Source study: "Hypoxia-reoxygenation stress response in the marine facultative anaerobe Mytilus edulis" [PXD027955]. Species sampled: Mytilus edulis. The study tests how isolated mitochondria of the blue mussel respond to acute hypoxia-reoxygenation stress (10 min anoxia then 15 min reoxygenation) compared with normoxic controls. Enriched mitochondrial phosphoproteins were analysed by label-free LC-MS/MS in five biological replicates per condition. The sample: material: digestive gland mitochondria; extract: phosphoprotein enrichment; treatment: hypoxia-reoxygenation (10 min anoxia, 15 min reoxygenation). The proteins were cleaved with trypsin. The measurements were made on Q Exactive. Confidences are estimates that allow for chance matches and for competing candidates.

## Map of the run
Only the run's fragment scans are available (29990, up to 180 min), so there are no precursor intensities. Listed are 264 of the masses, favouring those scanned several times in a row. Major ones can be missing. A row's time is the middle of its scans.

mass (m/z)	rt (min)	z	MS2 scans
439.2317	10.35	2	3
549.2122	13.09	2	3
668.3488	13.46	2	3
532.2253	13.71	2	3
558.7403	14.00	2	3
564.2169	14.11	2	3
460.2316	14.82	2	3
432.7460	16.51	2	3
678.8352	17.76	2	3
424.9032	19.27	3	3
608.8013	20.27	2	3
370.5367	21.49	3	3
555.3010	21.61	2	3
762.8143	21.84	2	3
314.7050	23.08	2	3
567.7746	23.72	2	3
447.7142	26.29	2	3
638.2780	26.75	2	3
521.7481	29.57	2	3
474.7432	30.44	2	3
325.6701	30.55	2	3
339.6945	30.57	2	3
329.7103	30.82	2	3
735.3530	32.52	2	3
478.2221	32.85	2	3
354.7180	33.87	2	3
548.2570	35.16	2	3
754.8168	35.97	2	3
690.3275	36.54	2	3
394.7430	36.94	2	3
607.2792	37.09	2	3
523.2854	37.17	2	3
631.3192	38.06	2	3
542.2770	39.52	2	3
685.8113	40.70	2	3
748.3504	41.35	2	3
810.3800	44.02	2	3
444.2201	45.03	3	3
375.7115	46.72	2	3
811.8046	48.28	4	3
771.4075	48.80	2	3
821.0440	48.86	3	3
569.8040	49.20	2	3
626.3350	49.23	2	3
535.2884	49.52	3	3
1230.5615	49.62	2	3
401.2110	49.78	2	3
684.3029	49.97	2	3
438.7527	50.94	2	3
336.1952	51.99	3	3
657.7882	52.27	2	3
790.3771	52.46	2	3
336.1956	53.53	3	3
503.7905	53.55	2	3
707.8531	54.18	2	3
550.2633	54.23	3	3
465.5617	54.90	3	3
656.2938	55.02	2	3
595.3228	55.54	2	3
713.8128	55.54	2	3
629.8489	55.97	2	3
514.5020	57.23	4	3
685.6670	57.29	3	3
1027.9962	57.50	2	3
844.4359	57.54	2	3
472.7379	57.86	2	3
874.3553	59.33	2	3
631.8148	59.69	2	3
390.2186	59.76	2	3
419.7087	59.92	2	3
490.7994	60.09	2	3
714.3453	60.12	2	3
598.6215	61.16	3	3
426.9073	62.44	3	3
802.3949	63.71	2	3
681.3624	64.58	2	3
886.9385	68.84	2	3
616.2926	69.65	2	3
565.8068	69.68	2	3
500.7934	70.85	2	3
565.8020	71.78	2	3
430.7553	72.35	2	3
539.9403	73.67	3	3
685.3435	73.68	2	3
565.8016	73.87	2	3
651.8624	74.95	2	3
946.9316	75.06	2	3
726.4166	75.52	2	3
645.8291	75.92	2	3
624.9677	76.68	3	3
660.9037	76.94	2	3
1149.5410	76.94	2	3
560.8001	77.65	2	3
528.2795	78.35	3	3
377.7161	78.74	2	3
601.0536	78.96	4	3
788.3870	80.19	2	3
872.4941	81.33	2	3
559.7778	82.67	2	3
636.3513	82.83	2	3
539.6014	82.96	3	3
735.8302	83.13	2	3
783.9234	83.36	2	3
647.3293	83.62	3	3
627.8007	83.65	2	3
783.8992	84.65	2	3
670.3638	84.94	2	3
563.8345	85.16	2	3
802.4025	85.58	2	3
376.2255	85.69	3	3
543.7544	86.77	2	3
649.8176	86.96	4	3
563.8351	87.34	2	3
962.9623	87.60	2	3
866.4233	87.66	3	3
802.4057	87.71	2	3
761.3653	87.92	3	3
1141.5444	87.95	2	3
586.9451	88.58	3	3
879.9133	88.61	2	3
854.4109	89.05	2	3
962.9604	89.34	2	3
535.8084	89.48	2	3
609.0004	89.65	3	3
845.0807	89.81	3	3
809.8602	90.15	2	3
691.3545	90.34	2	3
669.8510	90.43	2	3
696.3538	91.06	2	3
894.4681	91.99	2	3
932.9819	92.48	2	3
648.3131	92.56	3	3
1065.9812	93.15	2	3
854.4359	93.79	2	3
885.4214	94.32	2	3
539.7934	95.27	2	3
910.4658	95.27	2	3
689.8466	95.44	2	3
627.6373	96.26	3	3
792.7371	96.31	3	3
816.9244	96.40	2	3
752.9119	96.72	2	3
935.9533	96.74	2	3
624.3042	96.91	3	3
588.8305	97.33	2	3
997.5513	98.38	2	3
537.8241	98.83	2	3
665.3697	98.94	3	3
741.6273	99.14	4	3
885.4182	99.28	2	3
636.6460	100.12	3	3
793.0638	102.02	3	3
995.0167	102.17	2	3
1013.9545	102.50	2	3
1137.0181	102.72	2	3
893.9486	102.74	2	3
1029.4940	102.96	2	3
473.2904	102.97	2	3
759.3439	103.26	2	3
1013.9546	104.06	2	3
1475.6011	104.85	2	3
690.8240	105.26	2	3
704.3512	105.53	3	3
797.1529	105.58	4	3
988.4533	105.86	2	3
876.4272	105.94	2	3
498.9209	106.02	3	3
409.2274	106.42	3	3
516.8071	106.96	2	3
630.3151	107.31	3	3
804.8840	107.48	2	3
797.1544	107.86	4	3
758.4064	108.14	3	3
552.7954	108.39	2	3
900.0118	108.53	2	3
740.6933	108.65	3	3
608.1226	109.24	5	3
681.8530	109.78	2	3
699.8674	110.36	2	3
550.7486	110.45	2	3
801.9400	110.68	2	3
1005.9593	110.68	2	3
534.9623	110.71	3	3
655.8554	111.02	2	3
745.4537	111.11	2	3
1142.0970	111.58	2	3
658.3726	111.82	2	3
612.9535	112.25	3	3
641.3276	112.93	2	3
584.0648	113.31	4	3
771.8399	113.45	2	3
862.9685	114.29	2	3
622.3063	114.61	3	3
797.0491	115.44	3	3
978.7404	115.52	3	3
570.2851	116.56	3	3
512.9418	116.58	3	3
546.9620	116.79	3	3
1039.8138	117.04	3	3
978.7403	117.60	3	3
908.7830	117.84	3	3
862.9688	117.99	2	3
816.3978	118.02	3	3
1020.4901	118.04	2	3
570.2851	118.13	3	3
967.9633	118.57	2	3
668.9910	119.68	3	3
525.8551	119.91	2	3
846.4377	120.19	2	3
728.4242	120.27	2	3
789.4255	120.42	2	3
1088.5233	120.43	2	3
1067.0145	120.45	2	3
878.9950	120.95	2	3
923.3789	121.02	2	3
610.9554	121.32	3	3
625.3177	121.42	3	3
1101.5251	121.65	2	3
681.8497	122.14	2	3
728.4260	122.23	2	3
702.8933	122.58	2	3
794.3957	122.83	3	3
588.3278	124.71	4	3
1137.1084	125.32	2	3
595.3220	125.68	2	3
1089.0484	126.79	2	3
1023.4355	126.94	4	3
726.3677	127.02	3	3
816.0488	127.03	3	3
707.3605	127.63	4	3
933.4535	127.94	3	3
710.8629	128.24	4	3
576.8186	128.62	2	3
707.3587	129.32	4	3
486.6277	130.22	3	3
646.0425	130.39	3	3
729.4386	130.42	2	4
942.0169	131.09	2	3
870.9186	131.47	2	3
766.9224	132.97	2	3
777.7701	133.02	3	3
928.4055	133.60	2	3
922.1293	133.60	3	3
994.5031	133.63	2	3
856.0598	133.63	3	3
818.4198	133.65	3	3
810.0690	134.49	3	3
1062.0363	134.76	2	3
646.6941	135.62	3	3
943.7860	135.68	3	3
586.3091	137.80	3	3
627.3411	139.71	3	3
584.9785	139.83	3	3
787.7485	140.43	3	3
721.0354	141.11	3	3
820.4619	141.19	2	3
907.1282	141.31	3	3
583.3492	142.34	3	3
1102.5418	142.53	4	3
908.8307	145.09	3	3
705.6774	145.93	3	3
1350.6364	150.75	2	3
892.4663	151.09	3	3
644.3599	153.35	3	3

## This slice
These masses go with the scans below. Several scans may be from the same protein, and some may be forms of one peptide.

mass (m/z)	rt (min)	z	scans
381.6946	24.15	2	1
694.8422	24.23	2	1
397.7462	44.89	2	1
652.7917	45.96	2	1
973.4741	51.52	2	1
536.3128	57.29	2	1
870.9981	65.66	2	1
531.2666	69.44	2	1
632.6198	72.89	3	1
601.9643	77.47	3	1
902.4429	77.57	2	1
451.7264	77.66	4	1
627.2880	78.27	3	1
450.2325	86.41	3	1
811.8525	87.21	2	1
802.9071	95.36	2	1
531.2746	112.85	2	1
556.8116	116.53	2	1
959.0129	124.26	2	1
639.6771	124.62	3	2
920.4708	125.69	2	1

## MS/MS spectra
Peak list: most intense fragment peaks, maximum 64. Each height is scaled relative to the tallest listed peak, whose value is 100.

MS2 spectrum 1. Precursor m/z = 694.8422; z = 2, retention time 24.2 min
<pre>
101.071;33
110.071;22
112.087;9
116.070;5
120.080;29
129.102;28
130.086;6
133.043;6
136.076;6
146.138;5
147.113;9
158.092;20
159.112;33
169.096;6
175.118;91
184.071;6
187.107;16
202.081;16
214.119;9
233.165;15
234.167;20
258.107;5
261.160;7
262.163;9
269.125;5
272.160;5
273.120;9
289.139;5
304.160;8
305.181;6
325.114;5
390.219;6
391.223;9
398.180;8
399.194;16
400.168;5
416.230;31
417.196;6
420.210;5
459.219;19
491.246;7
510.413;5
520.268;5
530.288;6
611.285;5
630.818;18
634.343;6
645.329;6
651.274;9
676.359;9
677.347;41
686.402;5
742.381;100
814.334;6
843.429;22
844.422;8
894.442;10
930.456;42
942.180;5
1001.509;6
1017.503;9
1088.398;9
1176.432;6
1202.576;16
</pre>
Peak annotations: 112.087 (imm R-NH3), 158.092 (y1-NH3+), 159.112 (a2+), 169.096 (b2-H2O+), 175.118 (y1+), 184.071 (internal SN-H2O), 187.107 (b2+), 202.081 (internal SN), 273.120 (internal SNA), 399.194 (y4-NH3+), 459.219 (b5+), 645.329 (y7+), 742.381 (y8+), 843.429 (y9+), 930.456 (y10+), 1202.576 (y13+)
Interpretation: SVSNASTPAGTPGSR
Confidence in the match: 0.99
Protein: Disks large-associated protein 1 (MEDL_22900, A0A8S3RKP6)

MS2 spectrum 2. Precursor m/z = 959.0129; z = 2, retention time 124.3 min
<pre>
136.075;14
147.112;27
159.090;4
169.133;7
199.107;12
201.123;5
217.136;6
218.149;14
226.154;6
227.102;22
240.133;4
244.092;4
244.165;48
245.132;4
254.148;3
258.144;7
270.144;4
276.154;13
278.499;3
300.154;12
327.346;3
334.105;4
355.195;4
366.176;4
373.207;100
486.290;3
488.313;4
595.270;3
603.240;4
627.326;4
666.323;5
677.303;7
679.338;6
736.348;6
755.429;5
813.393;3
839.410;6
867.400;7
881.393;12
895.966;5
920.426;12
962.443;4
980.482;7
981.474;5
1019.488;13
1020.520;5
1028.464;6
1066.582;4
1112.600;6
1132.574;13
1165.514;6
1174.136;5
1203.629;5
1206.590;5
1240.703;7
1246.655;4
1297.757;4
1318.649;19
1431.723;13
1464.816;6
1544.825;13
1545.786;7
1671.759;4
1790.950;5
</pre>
Peak annotations: 147.112 (y1+), 199.107 (internal PE-CO), 227.102 (internal PE), 244.092 (b3-H2O+), 258.144 (y2-H2O+), 276.154 (y2+), 300.154 (internal LAD), 355.195 (y3-H2O+), 373.207 (y3+), 486.290 (y4+), 677.303 (b7+), 920.426 (b9+), 1019.488 (b10+), 1112.600 (y10+), 1132.574 (b11+), 1203.629 (b12+), 1240.703 (y11+), 1318.649 (b13+), 1431.723 (b14+), 1544.825 (b15+)
Interpretation: SSSSTNLKDVLADLIPEK
Confidence in the match: 0.99
Protein: Citrate synthase (MEDL_8294, A0A8S3QET5)

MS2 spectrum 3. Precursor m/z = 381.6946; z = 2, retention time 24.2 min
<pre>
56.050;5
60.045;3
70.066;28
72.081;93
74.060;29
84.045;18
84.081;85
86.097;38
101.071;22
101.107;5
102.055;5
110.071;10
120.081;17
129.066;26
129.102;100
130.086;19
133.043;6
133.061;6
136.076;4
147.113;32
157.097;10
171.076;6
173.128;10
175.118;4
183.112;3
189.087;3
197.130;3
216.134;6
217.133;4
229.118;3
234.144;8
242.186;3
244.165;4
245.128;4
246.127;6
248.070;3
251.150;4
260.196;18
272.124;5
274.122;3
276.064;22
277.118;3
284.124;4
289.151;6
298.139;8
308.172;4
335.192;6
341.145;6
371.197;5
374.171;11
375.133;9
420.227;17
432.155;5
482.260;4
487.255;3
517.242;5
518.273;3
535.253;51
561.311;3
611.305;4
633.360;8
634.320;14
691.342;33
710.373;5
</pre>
Peak annotations: 72.081 (imm V), 84.081 (imm K-NH3), 86.097 (imm L/I), 101.071 (a2+), 101.107 (imm K), 129.066 (b2+), 129.102 (y1-H2O+), 130.086 (y1-NH3+), 133.043 (imm C(cam)), 147.113 (y1+), 157.097 (internal GV), 242.186 (y2-H2O+), 246.127 (internal C[Carbamidomethyl]I-CO), 248.070 (internal DC[Carbamidomethyl]-CO), 260.196 (y2+), 272.124 (internal GVD), 274.122 (internal C[Carbamidomethyl]I), 276.064 (internal DC[Carbamidomethyl]), 375.133 (internal VDC[Carbamidomethyl]), 420.227 (y3+), 432.155 (internal GVDC[Carbamidomethyl]), 517.242 (y4-H2O+), 535.253 (y4+), 634.320 (y5+), 691.342 (y6+)
Interpretation: AGVDC[Carbamidomethyl]IK
Confidence in the match: 0.99
Protein: NADH-ubiquinone oxidoreductase 75 kDa subunit, mitochondrial (MEDL_3573, A0A8S3Q200)
Likely co-fragmented peptide: TDSKVEFTSK (3+, m/z 381.20): 234.144 (y2+), 335.192 (y3+), 482.260 (y4+), 611.305 (y5+), 710.373 (y6+)

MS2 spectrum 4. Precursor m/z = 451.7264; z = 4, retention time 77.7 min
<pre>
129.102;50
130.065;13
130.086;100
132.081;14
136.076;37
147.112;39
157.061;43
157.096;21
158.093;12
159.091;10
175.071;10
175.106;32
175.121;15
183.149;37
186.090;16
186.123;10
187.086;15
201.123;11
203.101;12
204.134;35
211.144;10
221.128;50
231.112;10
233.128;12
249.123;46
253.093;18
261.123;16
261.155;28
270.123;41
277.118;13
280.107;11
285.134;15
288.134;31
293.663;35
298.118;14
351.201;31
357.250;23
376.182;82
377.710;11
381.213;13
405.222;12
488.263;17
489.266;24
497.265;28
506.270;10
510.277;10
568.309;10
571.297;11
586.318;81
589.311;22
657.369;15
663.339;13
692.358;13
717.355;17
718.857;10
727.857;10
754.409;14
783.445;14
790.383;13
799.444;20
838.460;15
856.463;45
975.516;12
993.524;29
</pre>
Peak annotations: 129.102 (y1-H2O+), 130.086 (y1-NH3+), 147.112 (y1+), 175.106 (a2+), 186.123 (y2-H2O+), 203.101 (b2+), 204.134 (y2+), 351.201 (y3+), 405.222 (internal HGPL), 488.263 (y9-H2O++), 497.265 (y9++), 571.297 (y5-H2O+), 589.311 (y5+), 663.339 (y12++), 718.857 (y13-H2O++), 727.857 (y13++), 799.444 (y7+), 838.460 (y8-H2O+), 856.463 (y8+), 975.516 (y9-H2O+), 993.524 (y9+)
Interpretation: TTFENAFHGPLHTFGK
Confidence in the match: 0.99
Protein: TLDc domain-containing protein (MEDL_43653, A0A8S3TBC5)

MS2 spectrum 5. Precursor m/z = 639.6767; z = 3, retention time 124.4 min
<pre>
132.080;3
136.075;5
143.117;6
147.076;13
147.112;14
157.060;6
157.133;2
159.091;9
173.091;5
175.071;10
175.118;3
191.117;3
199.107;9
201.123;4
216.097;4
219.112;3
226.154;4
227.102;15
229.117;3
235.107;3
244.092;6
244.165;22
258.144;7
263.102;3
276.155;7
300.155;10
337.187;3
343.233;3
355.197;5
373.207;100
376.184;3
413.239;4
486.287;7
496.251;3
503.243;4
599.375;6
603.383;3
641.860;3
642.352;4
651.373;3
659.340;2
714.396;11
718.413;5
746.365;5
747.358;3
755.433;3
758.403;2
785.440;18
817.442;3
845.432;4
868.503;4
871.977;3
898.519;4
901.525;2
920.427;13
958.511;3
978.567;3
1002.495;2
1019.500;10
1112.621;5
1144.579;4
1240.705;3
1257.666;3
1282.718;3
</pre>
Same neutral mass as scan 2, at another charge and at about the same time. Recurring here: scan 2's b9+, b10+, y1+, y2+, y3+, y4+, y10+ and y11+.
Peak annotations: 147.076 (a2+), 147.112 (y1+), 157.060 (b2-H2O+), 175.071 (b2+), 199.107 (internal PE-CO), 201.123 (internal DL-CO), 216.097 (internal TN), 227.102 (internal PE), 229.117 (internal DL), 244.092 (b3-H2O+), 258.144 (y2-H2O+), 276.155 (y2+), 300.155 (internal LAD), 355.197 (y3-H2O+), 373.207 (y3+), 413.239 (internal LADL), 486.287 (y4+), 599.375 (y5+), 714.396 (y6+), 785.440 (y7+), 871.977 (y16++), 898.519 (y8+), 920.427 (b9+), 1019.500 (b10+), 1112.621 (y10+), 1240.705 (y11+)
Interpretation: SSSSTNLKDVLADLIPEK
Confidence in the match: 0.99
Protein: Citrate synthase (MEDL_8294, A0A8S3QET5)

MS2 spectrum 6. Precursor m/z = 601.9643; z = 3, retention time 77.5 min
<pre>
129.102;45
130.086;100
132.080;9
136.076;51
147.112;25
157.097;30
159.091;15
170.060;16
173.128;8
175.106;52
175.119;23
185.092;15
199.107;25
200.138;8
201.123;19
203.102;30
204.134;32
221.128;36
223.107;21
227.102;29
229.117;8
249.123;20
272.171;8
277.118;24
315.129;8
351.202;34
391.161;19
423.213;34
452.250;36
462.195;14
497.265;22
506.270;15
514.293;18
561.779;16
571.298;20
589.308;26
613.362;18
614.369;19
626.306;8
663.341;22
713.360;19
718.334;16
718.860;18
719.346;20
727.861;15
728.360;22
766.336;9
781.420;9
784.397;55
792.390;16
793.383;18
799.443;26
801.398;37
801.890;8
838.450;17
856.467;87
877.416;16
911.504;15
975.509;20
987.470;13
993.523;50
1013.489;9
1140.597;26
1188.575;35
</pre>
Same neutral mass as scan 4, at another charge and at about the same time. Shared peaks include scan 4's y3+, y5+, y7+, y8+, y9+, y9++, y12++ and y13++.
Peak annotations: 129.102 (y1-H2O+), 130.086 (y1-NH3+), 147.112 (y1+), 175.106 (a2+), 185.092 (b2-H2O+), 203.102 (b2+), 204.134 (y2+), 221.128 (internal TF-CO), 249.123 (internal TF), 277.118 (internal FE), 315.129 (internal ENA), 351.202 (y3+), 391.161 (internal FEN), 452.250 (y4+), 462.195 (internal FENA), 497.265 (y9++), 571.298 (y5-H2O+), 589.308 (y5+), 663.341 (y12++), 718.334 (b13-H2O++), 718.860 (y13-H2O++), 719.346 (y13-NH3++), 727.861 (y13++), 728.360 (y13++ 13C), 792.390 (y14-H2O++), 799.443 (y7+), 801.398 (y14++), 838.450 (y8-H2O+), 856.467 (y8+), 975.509 (y9-H2O+), 993.523 (y9+), 1140.597 (y10+)
Interpretation: TTFENAFHGPLHTFGK
Confidence in the match: 0.99
Protein: TLDc domain-containing protein (MEDL_43653, A0A8S3TBC5)

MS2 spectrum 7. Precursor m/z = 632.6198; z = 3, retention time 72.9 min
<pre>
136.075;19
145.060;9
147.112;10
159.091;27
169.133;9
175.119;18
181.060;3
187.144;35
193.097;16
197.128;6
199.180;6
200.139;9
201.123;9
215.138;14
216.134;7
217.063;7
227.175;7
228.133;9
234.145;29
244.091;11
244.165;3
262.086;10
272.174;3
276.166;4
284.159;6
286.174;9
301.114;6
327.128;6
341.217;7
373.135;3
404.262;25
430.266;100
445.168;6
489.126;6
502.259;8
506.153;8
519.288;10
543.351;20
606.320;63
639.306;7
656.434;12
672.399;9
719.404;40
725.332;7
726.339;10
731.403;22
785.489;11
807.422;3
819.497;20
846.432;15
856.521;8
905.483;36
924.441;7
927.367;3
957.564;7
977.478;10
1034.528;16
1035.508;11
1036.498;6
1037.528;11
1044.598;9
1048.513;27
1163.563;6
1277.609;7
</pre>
Peak annotations: 159.091 (imm W), 175.119 (y1+), 262.086 (b2+), 276.166 (y2+), 327.128 (b3-CH4SO+), 373.135 (internal NEE), 404.262 (y3+), 445.168 (internal EEW), 489.126 (b4-NH3+), 502.259 (y4-NH3+), 506.153 (b4+), 519.288 (y4+), 606.320 (y5+), 639.306 (y10++), 719.404 (y6+), 905.483 (y7+), 927.367 (b8-CH4SO+), 1034.528 (y8+), 1163.563 (y9+), 1277.609 (y10+)
Interpretation: M[Oxidation]NEDINEEWISDKTR
Confidence in the match: 0.99
Protein: NADH-ubiquinone oxidoreductase 75 kDa subunit, mitochondrial (MEDL_3573, A0A8S3Q200)

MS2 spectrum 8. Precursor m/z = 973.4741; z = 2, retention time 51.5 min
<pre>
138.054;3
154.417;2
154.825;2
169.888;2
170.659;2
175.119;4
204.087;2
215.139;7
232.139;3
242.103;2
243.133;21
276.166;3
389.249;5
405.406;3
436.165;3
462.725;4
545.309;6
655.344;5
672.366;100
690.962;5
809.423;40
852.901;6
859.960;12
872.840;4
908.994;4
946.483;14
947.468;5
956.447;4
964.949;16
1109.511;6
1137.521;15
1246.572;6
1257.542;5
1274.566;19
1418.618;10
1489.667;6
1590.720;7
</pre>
Peak annotations: 175.119 (y1+), 215.139 (a2+), 243.133 (b2+), 276.166 (y2+), 389.249 (y3+), 655.344 (y6-NH3+), 672.366 (y6+), 809.423 (y7+), 946.483 (y8+), 964.949 (p-NH3++), 1137.521 (b10+), 1246.572 (a11+), 1257.542 (b11-NH3+), 1274.566 (b11+), 1489.667 (y13+), 1590.720 (y14+)
Interpretation: LELTADENNHHPGELTR
Confidence in the match: 0.99
Protein: TLDc domain-containing protein (MEDL_43653, A0A8S3TBC5)

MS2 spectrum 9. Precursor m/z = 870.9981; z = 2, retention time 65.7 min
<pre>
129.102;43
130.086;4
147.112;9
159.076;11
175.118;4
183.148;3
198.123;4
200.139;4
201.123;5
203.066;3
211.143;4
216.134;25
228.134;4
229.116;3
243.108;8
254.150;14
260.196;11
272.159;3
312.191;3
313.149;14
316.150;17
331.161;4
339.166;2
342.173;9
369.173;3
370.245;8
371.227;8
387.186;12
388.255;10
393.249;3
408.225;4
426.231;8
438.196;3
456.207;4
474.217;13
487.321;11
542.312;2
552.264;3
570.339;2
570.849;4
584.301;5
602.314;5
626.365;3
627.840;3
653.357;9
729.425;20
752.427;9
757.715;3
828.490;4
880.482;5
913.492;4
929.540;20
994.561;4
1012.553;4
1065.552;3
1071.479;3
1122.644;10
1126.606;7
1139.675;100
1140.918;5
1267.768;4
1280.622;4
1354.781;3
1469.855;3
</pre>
Peak annotations: 129.102 (y1-H2O+), 130.086 (y1-NH3+), 147.112 (y1+), 159.076 (b2+), 183.148 (internal PI-CO), 198.123 (internal SK-H2O), 200.139 (internal QV-CO), 201.123 (internal SL), 203.066 (internal DS), 211.143 (internal PI), 216.134 (internal SK), 228.134 (internal QV), 229.116 (internal LD), 243.108 (internal NQ), 254.150 (b3-H2O+), 260.196 (y2+), 272.159 (b3+), 312.191 (internal PIT), 313.149 (internal DSK-H2O), 316.150 (internal SLD), 331.161 (internal DSK), 342.173 (internal VNQ), 369.173 (b4-H2O+), 370.245 (y3-H2O+), 371.227 (y3-NH3+), 387.186 (b4+), 388.255 (y3+), 456.207 (b5-H2O+), 474.217 (b5+), 487.321 (y4+), 570.339 (y10++), 584.301 (b6-H2O+), 602.314 (b6+), 627.840 (b12++), 653.357 (internal PITVNQ), 729.425 (y6+), 828.490 (y7+), 913.492 (b9+), 929.540 (y8+), 994.561 (b10-H2O+), 1012.553 (b10+), 1122.644 (y10-NH3+), 1126.606 (b11+), 1139.675 (y10+), 1267.768 (y11+), 1354.781 (y12+)
Interpretation: ASLDSKPITVNQVQLK
Confidence in the match: 0.99
Protein: NADH-ubiquinone oxidoreductase 75 kDa subunit, mitochondrial (MEDL_3573, A0A8S3Q200)

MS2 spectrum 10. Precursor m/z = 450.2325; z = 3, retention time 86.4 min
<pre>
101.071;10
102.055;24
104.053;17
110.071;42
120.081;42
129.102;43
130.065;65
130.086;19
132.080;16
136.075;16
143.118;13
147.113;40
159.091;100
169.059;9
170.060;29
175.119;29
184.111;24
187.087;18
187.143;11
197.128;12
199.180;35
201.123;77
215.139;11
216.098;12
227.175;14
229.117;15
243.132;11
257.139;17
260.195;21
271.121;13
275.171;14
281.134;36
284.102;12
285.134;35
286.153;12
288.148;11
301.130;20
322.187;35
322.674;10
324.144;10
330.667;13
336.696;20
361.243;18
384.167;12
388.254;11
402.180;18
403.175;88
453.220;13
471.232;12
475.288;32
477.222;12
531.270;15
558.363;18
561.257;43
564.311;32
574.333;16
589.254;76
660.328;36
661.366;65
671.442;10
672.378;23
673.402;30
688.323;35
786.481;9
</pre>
Peak annotations: 104.053 (imm M), 129.102 (y1-H2O+), 130.086 (y1-NH3+), 147.113 (y1+), 159.091 (imm W), 260.195 (y2+), 271.121 (b2-NH3+), 288.148 (b2+), 322.674 (y5-NH3++), 361.243 (y3+), 384.167 (internal WNT-H2O), 402.180 (internal WNT), 403.175 (b3+), 475.288 (y4+), 531.270 (y8++), 561.257 (a4+), 589.254 (b4+), 660.328 (a5+), 661.366 (y5+), 688.323 (b5+)
Interpretation: MRDWVWNTLK
Confidence in the match: 0.99
Protein: Citrate synthase (MEDL_8294, A0A8S3QET5)

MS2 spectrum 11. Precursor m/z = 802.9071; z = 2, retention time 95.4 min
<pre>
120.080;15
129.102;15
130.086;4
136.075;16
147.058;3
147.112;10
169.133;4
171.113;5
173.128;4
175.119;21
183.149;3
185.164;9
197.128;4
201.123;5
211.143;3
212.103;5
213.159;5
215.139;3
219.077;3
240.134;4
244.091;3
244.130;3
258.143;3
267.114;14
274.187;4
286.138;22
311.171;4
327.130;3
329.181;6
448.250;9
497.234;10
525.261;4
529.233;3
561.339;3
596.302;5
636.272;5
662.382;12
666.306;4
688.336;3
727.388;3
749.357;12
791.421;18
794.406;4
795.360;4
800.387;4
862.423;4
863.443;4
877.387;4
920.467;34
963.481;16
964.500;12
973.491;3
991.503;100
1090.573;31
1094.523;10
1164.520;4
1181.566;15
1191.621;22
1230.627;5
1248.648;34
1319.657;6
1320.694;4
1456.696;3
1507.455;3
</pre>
Peak annotations: 171.113 (b2+), 173.128 (internal TV-CO), 175.119 (y1+), 197.128 (internal TL-H2O), 201.123 (internal TV), 215.139 (internal TL), 244.091 (internal GDA), 258.143 (a3+), 274.187 (y2+), 286.138 (b3+), 329.181 (internal AGTV), 448.250 (y4+), 497.234 (b6-H2O+), 561.339 (y5+), 596.302 (b7-H2O+), 662.382 (y6+), 791.421 (y7+), 920.467 (y8+), 973.491 (y9-H2O+), 991.503 (y9+), 1090.573 (y10+), 1191.621 (y11+), 1230.627 (y12-H2O+), 1248.648 (y12+)
Interpretation: LGDAGTVAEETLSSVR
Confidence in the match: 0.99
Protein: Uncharacterized protein (MEDL_20529, A0A8S3RGM5)

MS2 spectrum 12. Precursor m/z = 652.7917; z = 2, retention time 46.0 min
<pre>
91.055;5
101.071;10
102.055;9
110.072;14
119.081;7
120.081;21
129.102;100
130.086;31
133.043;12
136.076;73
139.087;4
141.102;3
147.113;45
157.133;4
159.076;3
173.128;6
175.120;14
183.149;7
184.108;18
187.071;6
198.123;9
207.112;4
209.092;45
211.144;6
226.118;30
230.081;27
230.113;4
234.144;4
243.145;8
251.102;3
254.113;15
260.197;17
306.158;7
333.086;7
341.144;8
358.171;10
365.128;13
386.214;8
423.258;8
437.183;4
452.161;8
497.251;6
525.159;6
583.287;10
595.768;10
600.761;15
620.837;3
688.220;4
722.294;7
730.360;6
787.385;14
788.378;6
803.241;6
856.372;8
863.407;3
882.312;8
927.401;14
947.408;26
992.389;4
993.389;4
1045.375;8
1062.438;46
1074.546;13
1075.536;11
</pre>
Peak annotations: 120.081 (imm F), 129.102 (y1-H2O+), 130.086 (y1-NH3+), 133.043 (imm C(cam)), 136.076 (imm Y), 147.113 (y1+), 226.118 (b2-NH3+), 243.145 (b2+), 260.197 (y2+), 333.086 (internal DC[Carbamidomethyl]G), 341.144 (b3-NH3+), 358.171 (b3+), 365.128 (internal C[Carbamidomethyl]GF), 423.258 (y3+), 437.183 (internal C[Carbamidomethyl]YI), 525.159 (internal C[Carbamidomethyl]GFC[Carbamidomethyl]), 583.287 (y4+), 595.768 (y9++), 722.294 (b6+), 730.360 (y5+), 787.385 (y6+), 882.312 (b7+), 947.408 (y7+), 1045.375 (b8+), 1062.438 (y8+)
Interpretation: NKDC[Carbamidomethyl]GFC[Carbamidomethyl]YIK
Confidence in the match: 0.99
Protein: SLC2A13 (MEDL_59135, A0A8S3UP25)

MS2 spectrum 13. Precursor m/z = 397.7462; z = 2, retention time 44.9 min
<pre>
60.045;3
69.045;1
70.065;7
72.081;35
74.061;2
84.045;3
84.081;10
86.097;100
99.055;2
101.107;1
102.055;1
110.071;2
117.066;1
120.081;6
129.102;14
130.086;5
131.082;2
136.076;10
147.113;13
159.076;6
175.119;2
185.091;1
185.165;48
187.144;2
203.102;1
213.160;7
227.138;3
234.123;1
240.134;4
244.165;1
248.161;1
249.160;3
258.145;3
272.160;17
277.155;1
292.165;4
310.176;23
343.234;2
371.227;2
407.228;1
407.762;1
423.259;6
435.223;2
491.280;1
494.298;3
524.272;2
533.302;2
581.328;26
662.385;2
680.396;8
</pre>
Peak annotations: 60.045 (imm S), 72.081 (imm V), 84.081 (imm K-NH3), 86.097 (imm L/I), 101.107 (imm K), 129.102 (y1-H2O+), 130.086 (y1-NH3+), 131.082 (internal SA-CO), 136.076 (imm Y), 147.113 (y1+), 159.076 (internal SA), 185.165 (a2+), 213.160 (b2+), 240.134 (internal VSA-H2O), 249.160 (internal LY-CO), 258.145 (internal VSA), 272.160 (internal SAL), 277.155 (internal LY), 292.165 (y2-H2O+), 310.176 (y2+), 343.234 (a4+), 371.227 (b4+), 423.259 (y3+), 435.223 (internal SALY), 494.298 (y4+), 581.328 (y5+), 662.385 (y6-H2O+), 680.396 (y6+)
Interpretation: LVSALYK via the M+1 peak
Confidence in the match: 0.99
Protein: Citrate synthase (MEDL_8294, A0A8S3QET5)

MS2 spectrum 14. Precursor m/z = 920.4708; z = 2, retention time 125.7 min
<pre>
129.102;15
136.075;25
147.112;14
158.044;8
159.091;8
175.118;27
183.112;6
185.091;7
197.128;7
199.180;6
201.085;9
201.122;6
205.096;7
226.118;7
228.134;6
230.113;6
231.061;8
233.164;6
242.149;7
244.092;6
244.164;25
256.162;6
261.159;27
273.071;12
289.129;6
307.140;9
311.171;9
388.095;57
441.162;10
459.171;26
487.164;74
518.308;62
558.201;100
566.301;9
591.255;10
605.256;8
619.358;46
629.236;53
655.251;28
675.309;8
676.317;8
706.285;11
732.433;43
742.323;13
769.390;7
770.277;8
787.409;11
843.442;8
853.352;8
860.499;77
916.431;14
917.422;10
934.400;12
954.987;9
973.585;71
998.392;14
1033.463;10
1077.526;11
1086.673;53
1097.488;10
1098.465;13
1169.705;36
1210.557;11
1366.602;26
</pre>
Peak annotations: 175.118 (y1+), 205.096 (b2+), 244.092 (internal GGE), 518.308 (y4+), 619.358 (y5+), 732.433 (y6+), 860.499 (y7+), 973.585 (y8+), 1086.673 (y9+), 1169.705 (y10-CH4SO+)
Interpretation: FGGEDTM[Oxidation]LLQITPVFR
Confidence in the match: 0.99
Protein: TLDc domain-containing protein (MEDL_43653, A0A8S3TBC5)

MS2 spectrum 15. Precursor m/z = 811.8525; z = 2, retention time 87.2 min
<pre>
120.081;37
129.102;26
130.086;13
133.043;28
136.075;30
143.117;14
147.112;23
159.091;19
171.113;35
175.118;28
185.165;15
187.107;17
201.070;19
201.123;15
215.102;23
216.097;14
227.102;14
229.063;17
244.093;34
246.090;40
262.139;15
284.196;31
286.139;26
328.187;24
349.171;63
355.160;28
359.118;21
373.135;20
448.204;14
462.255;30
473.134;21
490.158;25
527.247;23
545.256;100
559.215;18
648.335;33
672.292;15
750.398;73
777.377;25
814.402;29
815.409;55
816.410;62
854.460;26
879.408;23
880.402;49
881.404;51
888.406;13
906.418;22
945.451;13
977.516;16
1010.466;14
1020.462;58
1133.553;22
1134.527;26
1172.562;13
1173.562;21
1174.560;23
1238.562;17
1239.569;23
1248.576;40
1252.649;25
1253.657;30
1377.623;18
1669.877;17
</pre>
Peak annotations: 129.102 (y1-H2O+), 130.086 (y1-NH3+), 147.112 (y1+), 159.091 (imm W), 229.063 (b2-NH3+), 246.090 (b2+), 262.139 (y2+), 349.171 (y3+), 359.118 (internal NED), 373.135 (internal NEE), 462.255 (y4+), 473.134 (b4-NH3+), 490.158 (b4+), 559.215 (internal NEEW), 648.335 (y5+), 777.377 (y6+), 888.406 (y7-H2O+), 906.418 (y7+), 1020.462 (y8+), 1133.553 (y9+), 1248.576 (y10+), 1377.623 (y11+)
Interpretation: MNEDINEEWISDK
Confidence in the match: 0.99
Protein: NADH-ubiquinone oxidoreductase 75 kDa subunit, mitochondrial (MEDL_3573, A0A8S3Q200)

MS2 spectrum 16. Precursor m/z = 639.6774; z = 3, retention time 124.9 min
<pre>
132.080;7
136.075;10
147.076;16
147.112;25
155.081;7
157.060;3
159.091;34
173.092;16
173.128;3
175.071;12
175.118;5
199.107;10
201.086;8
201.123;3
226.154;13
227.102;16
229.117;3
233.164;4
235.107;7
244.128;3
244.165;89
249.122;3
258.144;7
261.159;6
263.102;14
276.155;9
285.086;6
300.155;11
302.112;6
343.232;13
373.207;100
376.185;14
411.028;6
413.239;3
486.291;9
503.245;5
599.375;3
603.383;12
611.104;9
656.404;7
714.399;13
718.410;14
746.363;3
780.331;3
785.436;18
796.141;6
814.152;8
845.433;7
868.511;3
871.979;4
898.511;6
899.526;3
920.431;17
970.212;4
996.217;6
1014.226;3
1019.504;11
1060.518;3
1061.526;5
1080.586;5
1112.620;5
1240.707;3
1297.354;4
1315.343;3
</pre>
The same neutral mass as scan 2, at another charge. The peaks in common include that scan's b9+, b10+, y1+, y2+, y3+, y4+, y10+ and y11+.
Peak annotations: 147.076 (a2+), 147.112 (y1+), 157.060 (b2-H2O+), 175.071 (b2+), 258.144 (y2-H2O+), 276.155 (y2+), 300.155 (internal LAD), 373.207 (y3+), 413.239 (internal LADL), 486.291 (y4+), 599.375 (y5+), 714.399 (y6+), 785.436 (y7+), 871.979 (y16++), 898.511 (y8+), 920.431 (b9+), 1019.504 (b10+), 1112.620 (y10+), 1240.707 (y11+)
Interpretation: SSSSTNLKDVLADLIPEK
Confidence in the match: 0.99
Protein: Citrate synthase (MEDL_8294, A0A8S3QET5)

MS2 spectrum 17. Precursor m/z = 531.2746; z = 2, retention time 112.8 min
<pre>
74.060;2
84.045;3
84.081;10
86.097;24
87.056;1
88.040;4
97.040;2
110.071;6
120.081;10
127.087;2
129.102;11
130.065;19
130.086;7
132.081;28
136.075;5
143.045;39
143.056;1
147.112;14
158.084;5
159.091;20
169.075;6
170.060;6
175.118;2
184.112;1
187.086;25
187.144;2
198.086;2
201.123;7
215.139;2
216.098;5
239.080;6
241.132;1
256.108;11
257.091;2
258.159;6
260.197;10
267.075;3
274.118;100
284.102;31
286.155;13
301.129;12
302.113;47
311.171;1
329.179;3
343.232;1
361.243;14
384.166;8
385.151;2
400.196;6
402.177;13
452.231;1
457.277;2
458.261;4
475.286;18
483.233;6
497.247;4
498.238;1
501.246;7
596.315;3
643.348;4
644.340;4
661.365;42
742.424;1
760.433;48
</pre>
Relative to scan 10, the neutral mass is about 287.14 Da lighter. Shared peaks include that scan's y1+, y2+, y3+, y4+ and y5+. Shifted by that mass: that scan's b4+ to 302.113 (b2+ here).
Peak annotations: 74.060 (imm T), 84.081 (imm K-NH3), 86.097 (imm L/I), 87.056 (imm N), 88.040 (a1+), 129.102 (y1-H2O+), 130.086 (y1-NH3+), 147.112 (y1+), 159.091 (imm W), 187.144 (internal TL-CO), 198.086 (internal NT-H2O), 215.139 (internal TL), 216.098 (internal NT), 258.159 (internal WV-CO), 260.197 (y2+), 274.118 (a2+), 284.102 (b2-H2O+), 286.155 (internal WV), 301.129 (internal WN), 302.113 (b2+), 311.171 (internal NTL-H2O), 329.179 (internal NTL), 343.232 (y3-H2O+), 361.243 (y3+), 384.166 (internal WNT-H2O), 400.196 (internal VWN), 402.177 (internal WNT), 457.277 (y4-H2O+), 458.261 (y4-NH3+), 475.286 (y4+), 501.246 (internal VWNT), 643.348 (y5-H2O+), 644.340 (y5-NH3+), 661.365 (y5+), 742.424 (y6-H2O+), 760.433 (y6+)
Interpretation: DWVWNTLK
Confidence in the match: 0.99
Protein: Citrate synthase (MEDL_8294, A0A8S3QET5)

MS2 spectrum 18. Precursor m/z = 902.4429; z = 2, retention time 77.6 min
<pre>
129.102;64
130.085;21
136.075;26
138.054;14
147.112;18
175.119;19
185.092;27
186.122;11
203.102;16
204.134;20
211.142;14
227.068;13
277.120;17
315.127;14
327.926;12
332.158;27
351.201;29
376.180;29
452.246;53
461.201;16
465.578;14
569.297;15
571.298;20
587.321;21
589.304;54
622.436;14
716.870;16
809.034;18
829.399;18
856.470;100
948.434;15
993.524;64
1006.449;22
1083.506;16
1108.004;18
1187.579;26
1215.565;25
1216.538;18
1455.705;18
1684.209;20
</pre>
The same neutral mass as scan 6, at another charge and at about the same time. The peaks in common include scan 6's b2+, y1+, y2+, y3+, y4+, y5+, y8+ and y9+.
Peak annotations: 129.102 (y1-H2O+), 130.085 (y1-NH3+), 147.112 (y1+), 185.092 (b2-H2O+), 186.122 (y2-H2O+), 203.102 (b2+), 204.134 (y2+), 211.142 (internal PL), 277.120 (internal FE), 315.127 (internal ENA), 332.158 (b3-H2O+), 351.201 (y3+), 452.246 (y4+), 461.201 (b4-H2O+), 571.298 (y5-H2O+), 589.304 (y5+), 829.399 (b15++), 856.470 (y8+), 948.434 (b8+), 993.524 (y9+), 1187.579 (a11+), 1215.565 (b11+)
Interpretation: TTFENAFHGPLHTFGK
Confidence in the match: 0.99
Protein: TLDc domain-containing protein (MEDL_43653, A0A8S3TBC5)

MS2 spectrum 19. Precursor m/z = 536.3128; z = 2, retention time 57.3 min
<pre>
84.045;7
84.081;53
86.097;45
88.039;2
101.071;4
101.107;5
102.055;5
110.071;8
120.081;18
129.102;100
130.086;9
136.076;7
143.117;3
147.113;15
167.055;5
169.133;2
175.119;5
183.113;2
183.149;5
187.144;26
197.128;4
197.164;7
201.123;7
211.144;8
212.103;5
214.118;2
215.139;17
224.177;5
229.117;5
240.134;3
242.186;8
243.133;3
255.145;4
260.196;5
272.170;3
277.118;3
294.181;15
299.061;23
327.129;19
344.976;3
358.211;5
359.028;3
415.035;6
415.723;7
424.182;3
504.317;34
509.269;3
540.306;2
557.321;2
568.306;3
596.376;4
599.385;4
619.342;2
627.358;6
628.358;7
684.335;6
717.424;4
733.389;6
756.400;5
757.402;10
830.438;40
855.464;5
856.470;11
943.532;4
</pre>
Peak annotations: 84.081 (imm K-NH3), 86.097 (imm L/I), 88.039 (imm D), 101.107 (a1+), 120.081 (imm F), 129.102 (y1-H2O+), 130.086 (y1-NH3+), 147.113 (y1+), 224.177 (b2-H2O+), 242.186 (b2+), 294.181 (y2+), 327.129 (internal PND), 358.211 (internal PLF), 415.723 (y7++), 424.182 (internal PNDP), 504.317 (y4+), 568.306 (b5+), 619.342 (y5+), 684.335 (internal PNDPLF), 733.389 (y6+), 830.438 (y7+), 943.532 (y8+)
Interpretation: KLPNDPLFK
Confidence in the match: 0.99
Protein: Citrate synthase (MEDL_8294, A0A8S3QET5)

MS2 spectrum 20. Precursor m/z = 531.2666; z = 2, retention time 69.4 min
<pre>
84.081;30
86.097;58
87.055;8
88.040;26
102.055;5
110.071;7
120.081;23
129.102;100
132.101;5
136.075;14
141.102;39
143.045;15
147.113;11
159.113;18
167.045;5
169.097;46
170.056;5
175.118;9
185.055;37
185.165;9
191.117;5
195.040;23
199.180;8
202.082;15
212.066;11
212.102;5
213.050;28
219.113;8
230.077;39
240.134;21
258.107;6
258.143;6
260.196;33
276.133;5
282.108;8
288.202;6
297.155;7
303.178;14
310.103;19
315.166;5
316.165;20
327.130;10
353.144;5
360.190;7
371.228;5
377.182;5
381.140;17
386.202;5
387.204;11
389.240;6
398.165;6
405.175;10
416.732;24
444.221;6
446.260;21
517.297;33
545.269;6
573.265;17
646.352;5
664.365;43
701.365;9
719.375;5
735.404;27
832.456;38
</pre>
Peak annotations: 84.081 (imm K-NH3), 86.097 (imm L/I), 87.055 (imm N), 88.040 (a1+), 102.055 (imm E), 120.081 (imm F), 132.101 (y1+), 141.102 (internal PA-CO), 169.097 (internal PA), 191.117 (internal AF-CO), 202.082 (a2+), 212.066 (b2-H2O+), 212.102 (internal NP), 213.050 (b2-NH3+), 219.113 (internal AF), 230.077 (b2+), 240.134 (internal EK-H2O), 258.107 (internal AGE), 258.143 (internal EK), 260.196 (y2+), 276.133 (internal FAG), 297.155 (internal GEK-H2O), 310.103 (b3-NH3+), 315.166 (internal GEK), 316.165 (internal PAF), 327.130 (b3+), 371.228 (y3-H2O+), 381.140 (b4-NH3+), 386.202 (internal AGEK), 387.204 (internal PAFA), 389.240 (y3+), 398.165 (b4+), 405.175 (internal FAGE), 416.732 (y8++), 444.221 (internal PAFAG), 446.260 (y4+), 517.297 (y5+), 573.265 (internal PAFAGE), 646.352 (y6-H2O+), 664.365 (y6+), 735.404 (y7+), 832.456 (y8+)
Interpretation: DNPAFAGEKL
Confidence in the match: 0.99
Protein: SLC2A13 (MEDL_59135, A0A8S3UP25)

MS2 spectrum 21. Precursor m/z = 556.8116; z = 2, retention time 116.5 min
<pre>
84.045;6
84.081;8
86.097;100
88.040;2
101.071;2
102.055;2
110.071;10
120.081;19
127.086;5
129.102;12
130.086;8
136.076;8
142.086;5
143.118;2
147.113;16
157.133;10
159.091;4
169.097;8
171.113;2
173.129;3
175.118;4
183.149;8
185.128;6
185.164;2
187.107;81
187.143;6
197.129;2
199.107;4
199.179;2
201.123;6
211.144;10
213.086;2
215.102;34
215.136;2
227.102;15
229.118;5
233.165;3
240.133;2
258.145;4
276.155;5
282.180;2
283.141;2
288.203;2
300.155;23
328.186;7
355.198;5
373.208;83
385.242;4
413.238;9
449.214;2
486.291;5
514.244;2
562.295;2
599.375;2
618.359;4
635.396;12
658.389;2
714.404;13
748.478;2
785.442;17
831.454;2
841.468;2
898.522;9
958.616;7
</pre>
Against scan 5, this peptide measures about 804.40 Da lighter. Shared peaks include scan 5's y1+, y2+, y3+, y4+, y5+, y6+, y7+ and y8+. Shifted by that mass: that scan's b10+ to 215.102 (b2+ here).
Peak annotations: 84.045 (imm E-H2O), 84.081 (imm K-NH3), 86.097 (imm L/I), 88.040 (a1+), 102.055 (imm E), 129.102 (y1-H2O+), 130.086 (y1-NH3+), 147.113 (y1+), 157.133 (internal LA-CO), 183.149 (internal IP-CO), 185.128 (internal LA), 187.107 (a2+), 199.107 (internal PE-CO), 201.123 (internal DL-CO), 211.144 (internal IP), 215.102 (b2+), 227.102 (internal PE), 229.118 (internal DL), 258.145 (y2-H2O+), 276.155 (y2+), 300.155 (internal LAD), 328.186 (b3+), 355.198 (y3-H2O+), 373.208 (y3+), 413.238 (internal LADL), 486.291 (y4+), 514.244 (b5+), 599.375 (y5+), 714.404 (y6+), 785.442 (y7+), 898.522 (y8+)
Interpretation: DVLADLIPEK
Confidence in the match: 0.99
Protein: Citrate synthase (MEDL_8294, A0A8S3QET5)

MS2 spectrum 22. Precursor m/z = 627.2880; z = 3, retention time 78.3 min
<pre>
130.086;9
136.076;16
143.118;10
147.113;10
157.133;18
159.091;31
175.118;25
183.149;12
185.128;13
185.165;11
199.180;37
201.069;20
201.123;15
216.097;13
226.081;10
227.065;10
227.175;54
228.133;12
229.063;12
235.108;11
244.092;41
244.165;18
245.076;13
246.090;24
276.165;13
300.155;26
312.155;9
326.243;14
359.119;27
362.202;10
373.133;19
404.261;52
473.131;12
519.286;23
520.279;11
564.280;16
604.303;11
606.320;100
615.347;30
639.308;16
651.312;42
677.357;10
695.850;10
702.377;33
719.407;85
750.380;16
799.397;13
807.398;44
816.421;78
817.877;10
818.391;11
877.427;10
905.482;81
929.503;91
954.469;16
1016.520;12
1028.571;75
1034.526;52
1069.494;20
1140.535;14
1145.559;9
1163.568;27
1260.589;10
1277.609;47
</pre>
Against scan 7, this peptide measures about 16.00 Da lighter. The peaks in common include that scan's y4+, y5+, y6+, y7+, y8+, y9+, y10+ and y10++. Shifted by that mass: that scan's b2+ to 246.090.
Peak annotations: 159.091 (imm W), 175.118 (y1+), 201.123 (internal IS), 216.097 (internal NE-CO), 226.081 (internal NE-H2O), 227.065 (internal ED-H2O), 228.133 (internal IN), 229.063 (b2-NH3+), 244.092 (internal NE), 245.076 (internal ED), 246.090 (b2+), 276.165 (y2+), 359.119 (internal NED), 373.133 (internal NEE), 404.261 (y3+), 473.131 (b4-NH3+), 519.286 (y4+), 606.320 (y5+), 639.308 (y10++), 695.850 (y11++), 702.377 (y6-NH3+), 719.407 (y6+), 905.482 (y7+), 1016.520 (y8-H2O+), 1034.526 (y8+), 1145.559 (y9-H2O+), 1163.568 (y9+), 1260.589 (y10-NH3+), 1277.609 (y10+)
Interpretation: MNEDINEEWISDKTR
Confidence in the match: 0.99
Protein: NADH-ubiquinone oxidoreductase 75 kDa subunit, mitochondrial (MEDL_3573, A0A8S3Q200)

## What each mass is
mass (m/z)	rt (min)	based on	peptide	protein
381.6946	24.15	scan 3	AGVDC[Carbamidomethyl]IK	NADH-ubiquinone oxidoreductase 75 kDa subunit, mitochondrial (A0A8S3Q200)
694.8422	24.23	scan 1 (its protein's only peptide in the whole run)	SVSNASTPAGTPGSR	Disks large-associated protein 1 (A0A8S3RKP6) (rests on one peptide)
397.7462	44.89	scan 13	LVSALYK via the M+1 peak	Citrate synthase (A0A8S3QET5)
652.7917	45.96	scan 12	NKDC[Carbamidomethyl]GFC[Carbamidomethyl]YIK	SLC2A13 (A0A8S3UP25)
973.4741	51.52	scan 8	LELTADENNHHPGELTR	TLDc domain-containing protein (A0A8S3TBC5)
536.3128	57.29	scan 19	KLPNDPLFK	Citrate synthase (A0A8S3QET5)
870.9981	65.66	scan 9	ASLDSKPITVNQVQLK	NADH-ubiquinone oxidoreductase 75 kDa subunit, mitochondrial (A0A8S3Q200)
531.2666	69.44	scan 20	DNPAFAGEKL	SLC2A13 (A0A8S3UP25)
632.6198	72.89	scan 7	M[Oxidation]NEDINEEWISDKTR	NADH-ubiquinone oxidoreductase 75 kDa subunit, mitochondrial (A0A8S3Q200)
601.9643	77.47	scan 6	TTFENAFHGPLHTFGK	TLDc domain-containing protein (A0A8S3TBC5)
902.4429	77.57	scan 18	TTFENAFHGPLHTFGK	TLDc domain-containing protein (A0A8S3TBC5)
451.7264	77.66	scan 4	TTFENAFHGPLHTFGK	TLDc domain-containing protein (A0A8S3TBC5)
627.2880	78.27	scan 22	MNEDINEEWISDKTR	NADH-ubiquinone oxidoreductase 75 kDa subunit, mitochondrial (A0A8S3Q200)
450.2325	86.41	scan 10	MRDWVWNTLK	Citrate synthase (A0A8S3QET5)
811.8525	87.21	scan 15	MNEDINEEWISDK	NADH-ubiquinone oxidoreductase 75 kDa subunit, mitochondrial (A0A8S3Q200)
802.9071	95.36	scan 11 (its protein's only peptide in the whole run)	LGDAGTVAEETLSSVR	Uncharacterized protein (A0A8S3RGM5) (rests on one peptide)
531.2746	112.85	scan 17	DWVWNTLK	Citrate synthase (A0A8S3QET5)
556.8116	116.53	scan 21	DVLADLIPEK	Citrate synthase (A0A8S3QET5)
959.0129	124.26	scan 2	SSSSTNLKDVLADLIPEK	Citrate synthase (A0A8S3QET5)
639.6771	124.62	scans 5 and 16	SSSSTNLKDVLADLIPEK	Citrate synthase (A0A8S3QET5)
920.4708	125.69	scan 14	FGGEDTM[Oxidation]LLQITPVFR	TLDc domain-containing protein (A0A8S3TBC5)

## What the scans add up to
- Scans 2, 5, 10, 13, 16, 17, 19 and 21: 6 peptides of Citrate synthase (MEDL_8294, A0A8S3QET5). These scans cover residues 29-46, 332-341 and 371-386 of its 469 residues.
- Scans 3, 7, 9, 15 and 22: 4 peptides of NADH-ubiquinone oxidoreductase 75 kDa subunit, mitochondrial (MEDL_3573, A0A8S3Q200). These scans cover residues 302-316, 557-563 and 702-717 of its 747 residues.
- Scans 4, 6, 8, 14 and 18: 3 peptides of TLDc domain-containing protein (MEDL_43653, A0A8S3TBC5). These scans cover residues 50-82 and 344-359 of its 478 residues.
- Scans 12 and 20: 2 peptides of SLC2A13 (MEDL_59135, A0A8S3UP25). These scans cover residues 63-72 and 252-261 of its 261 residues.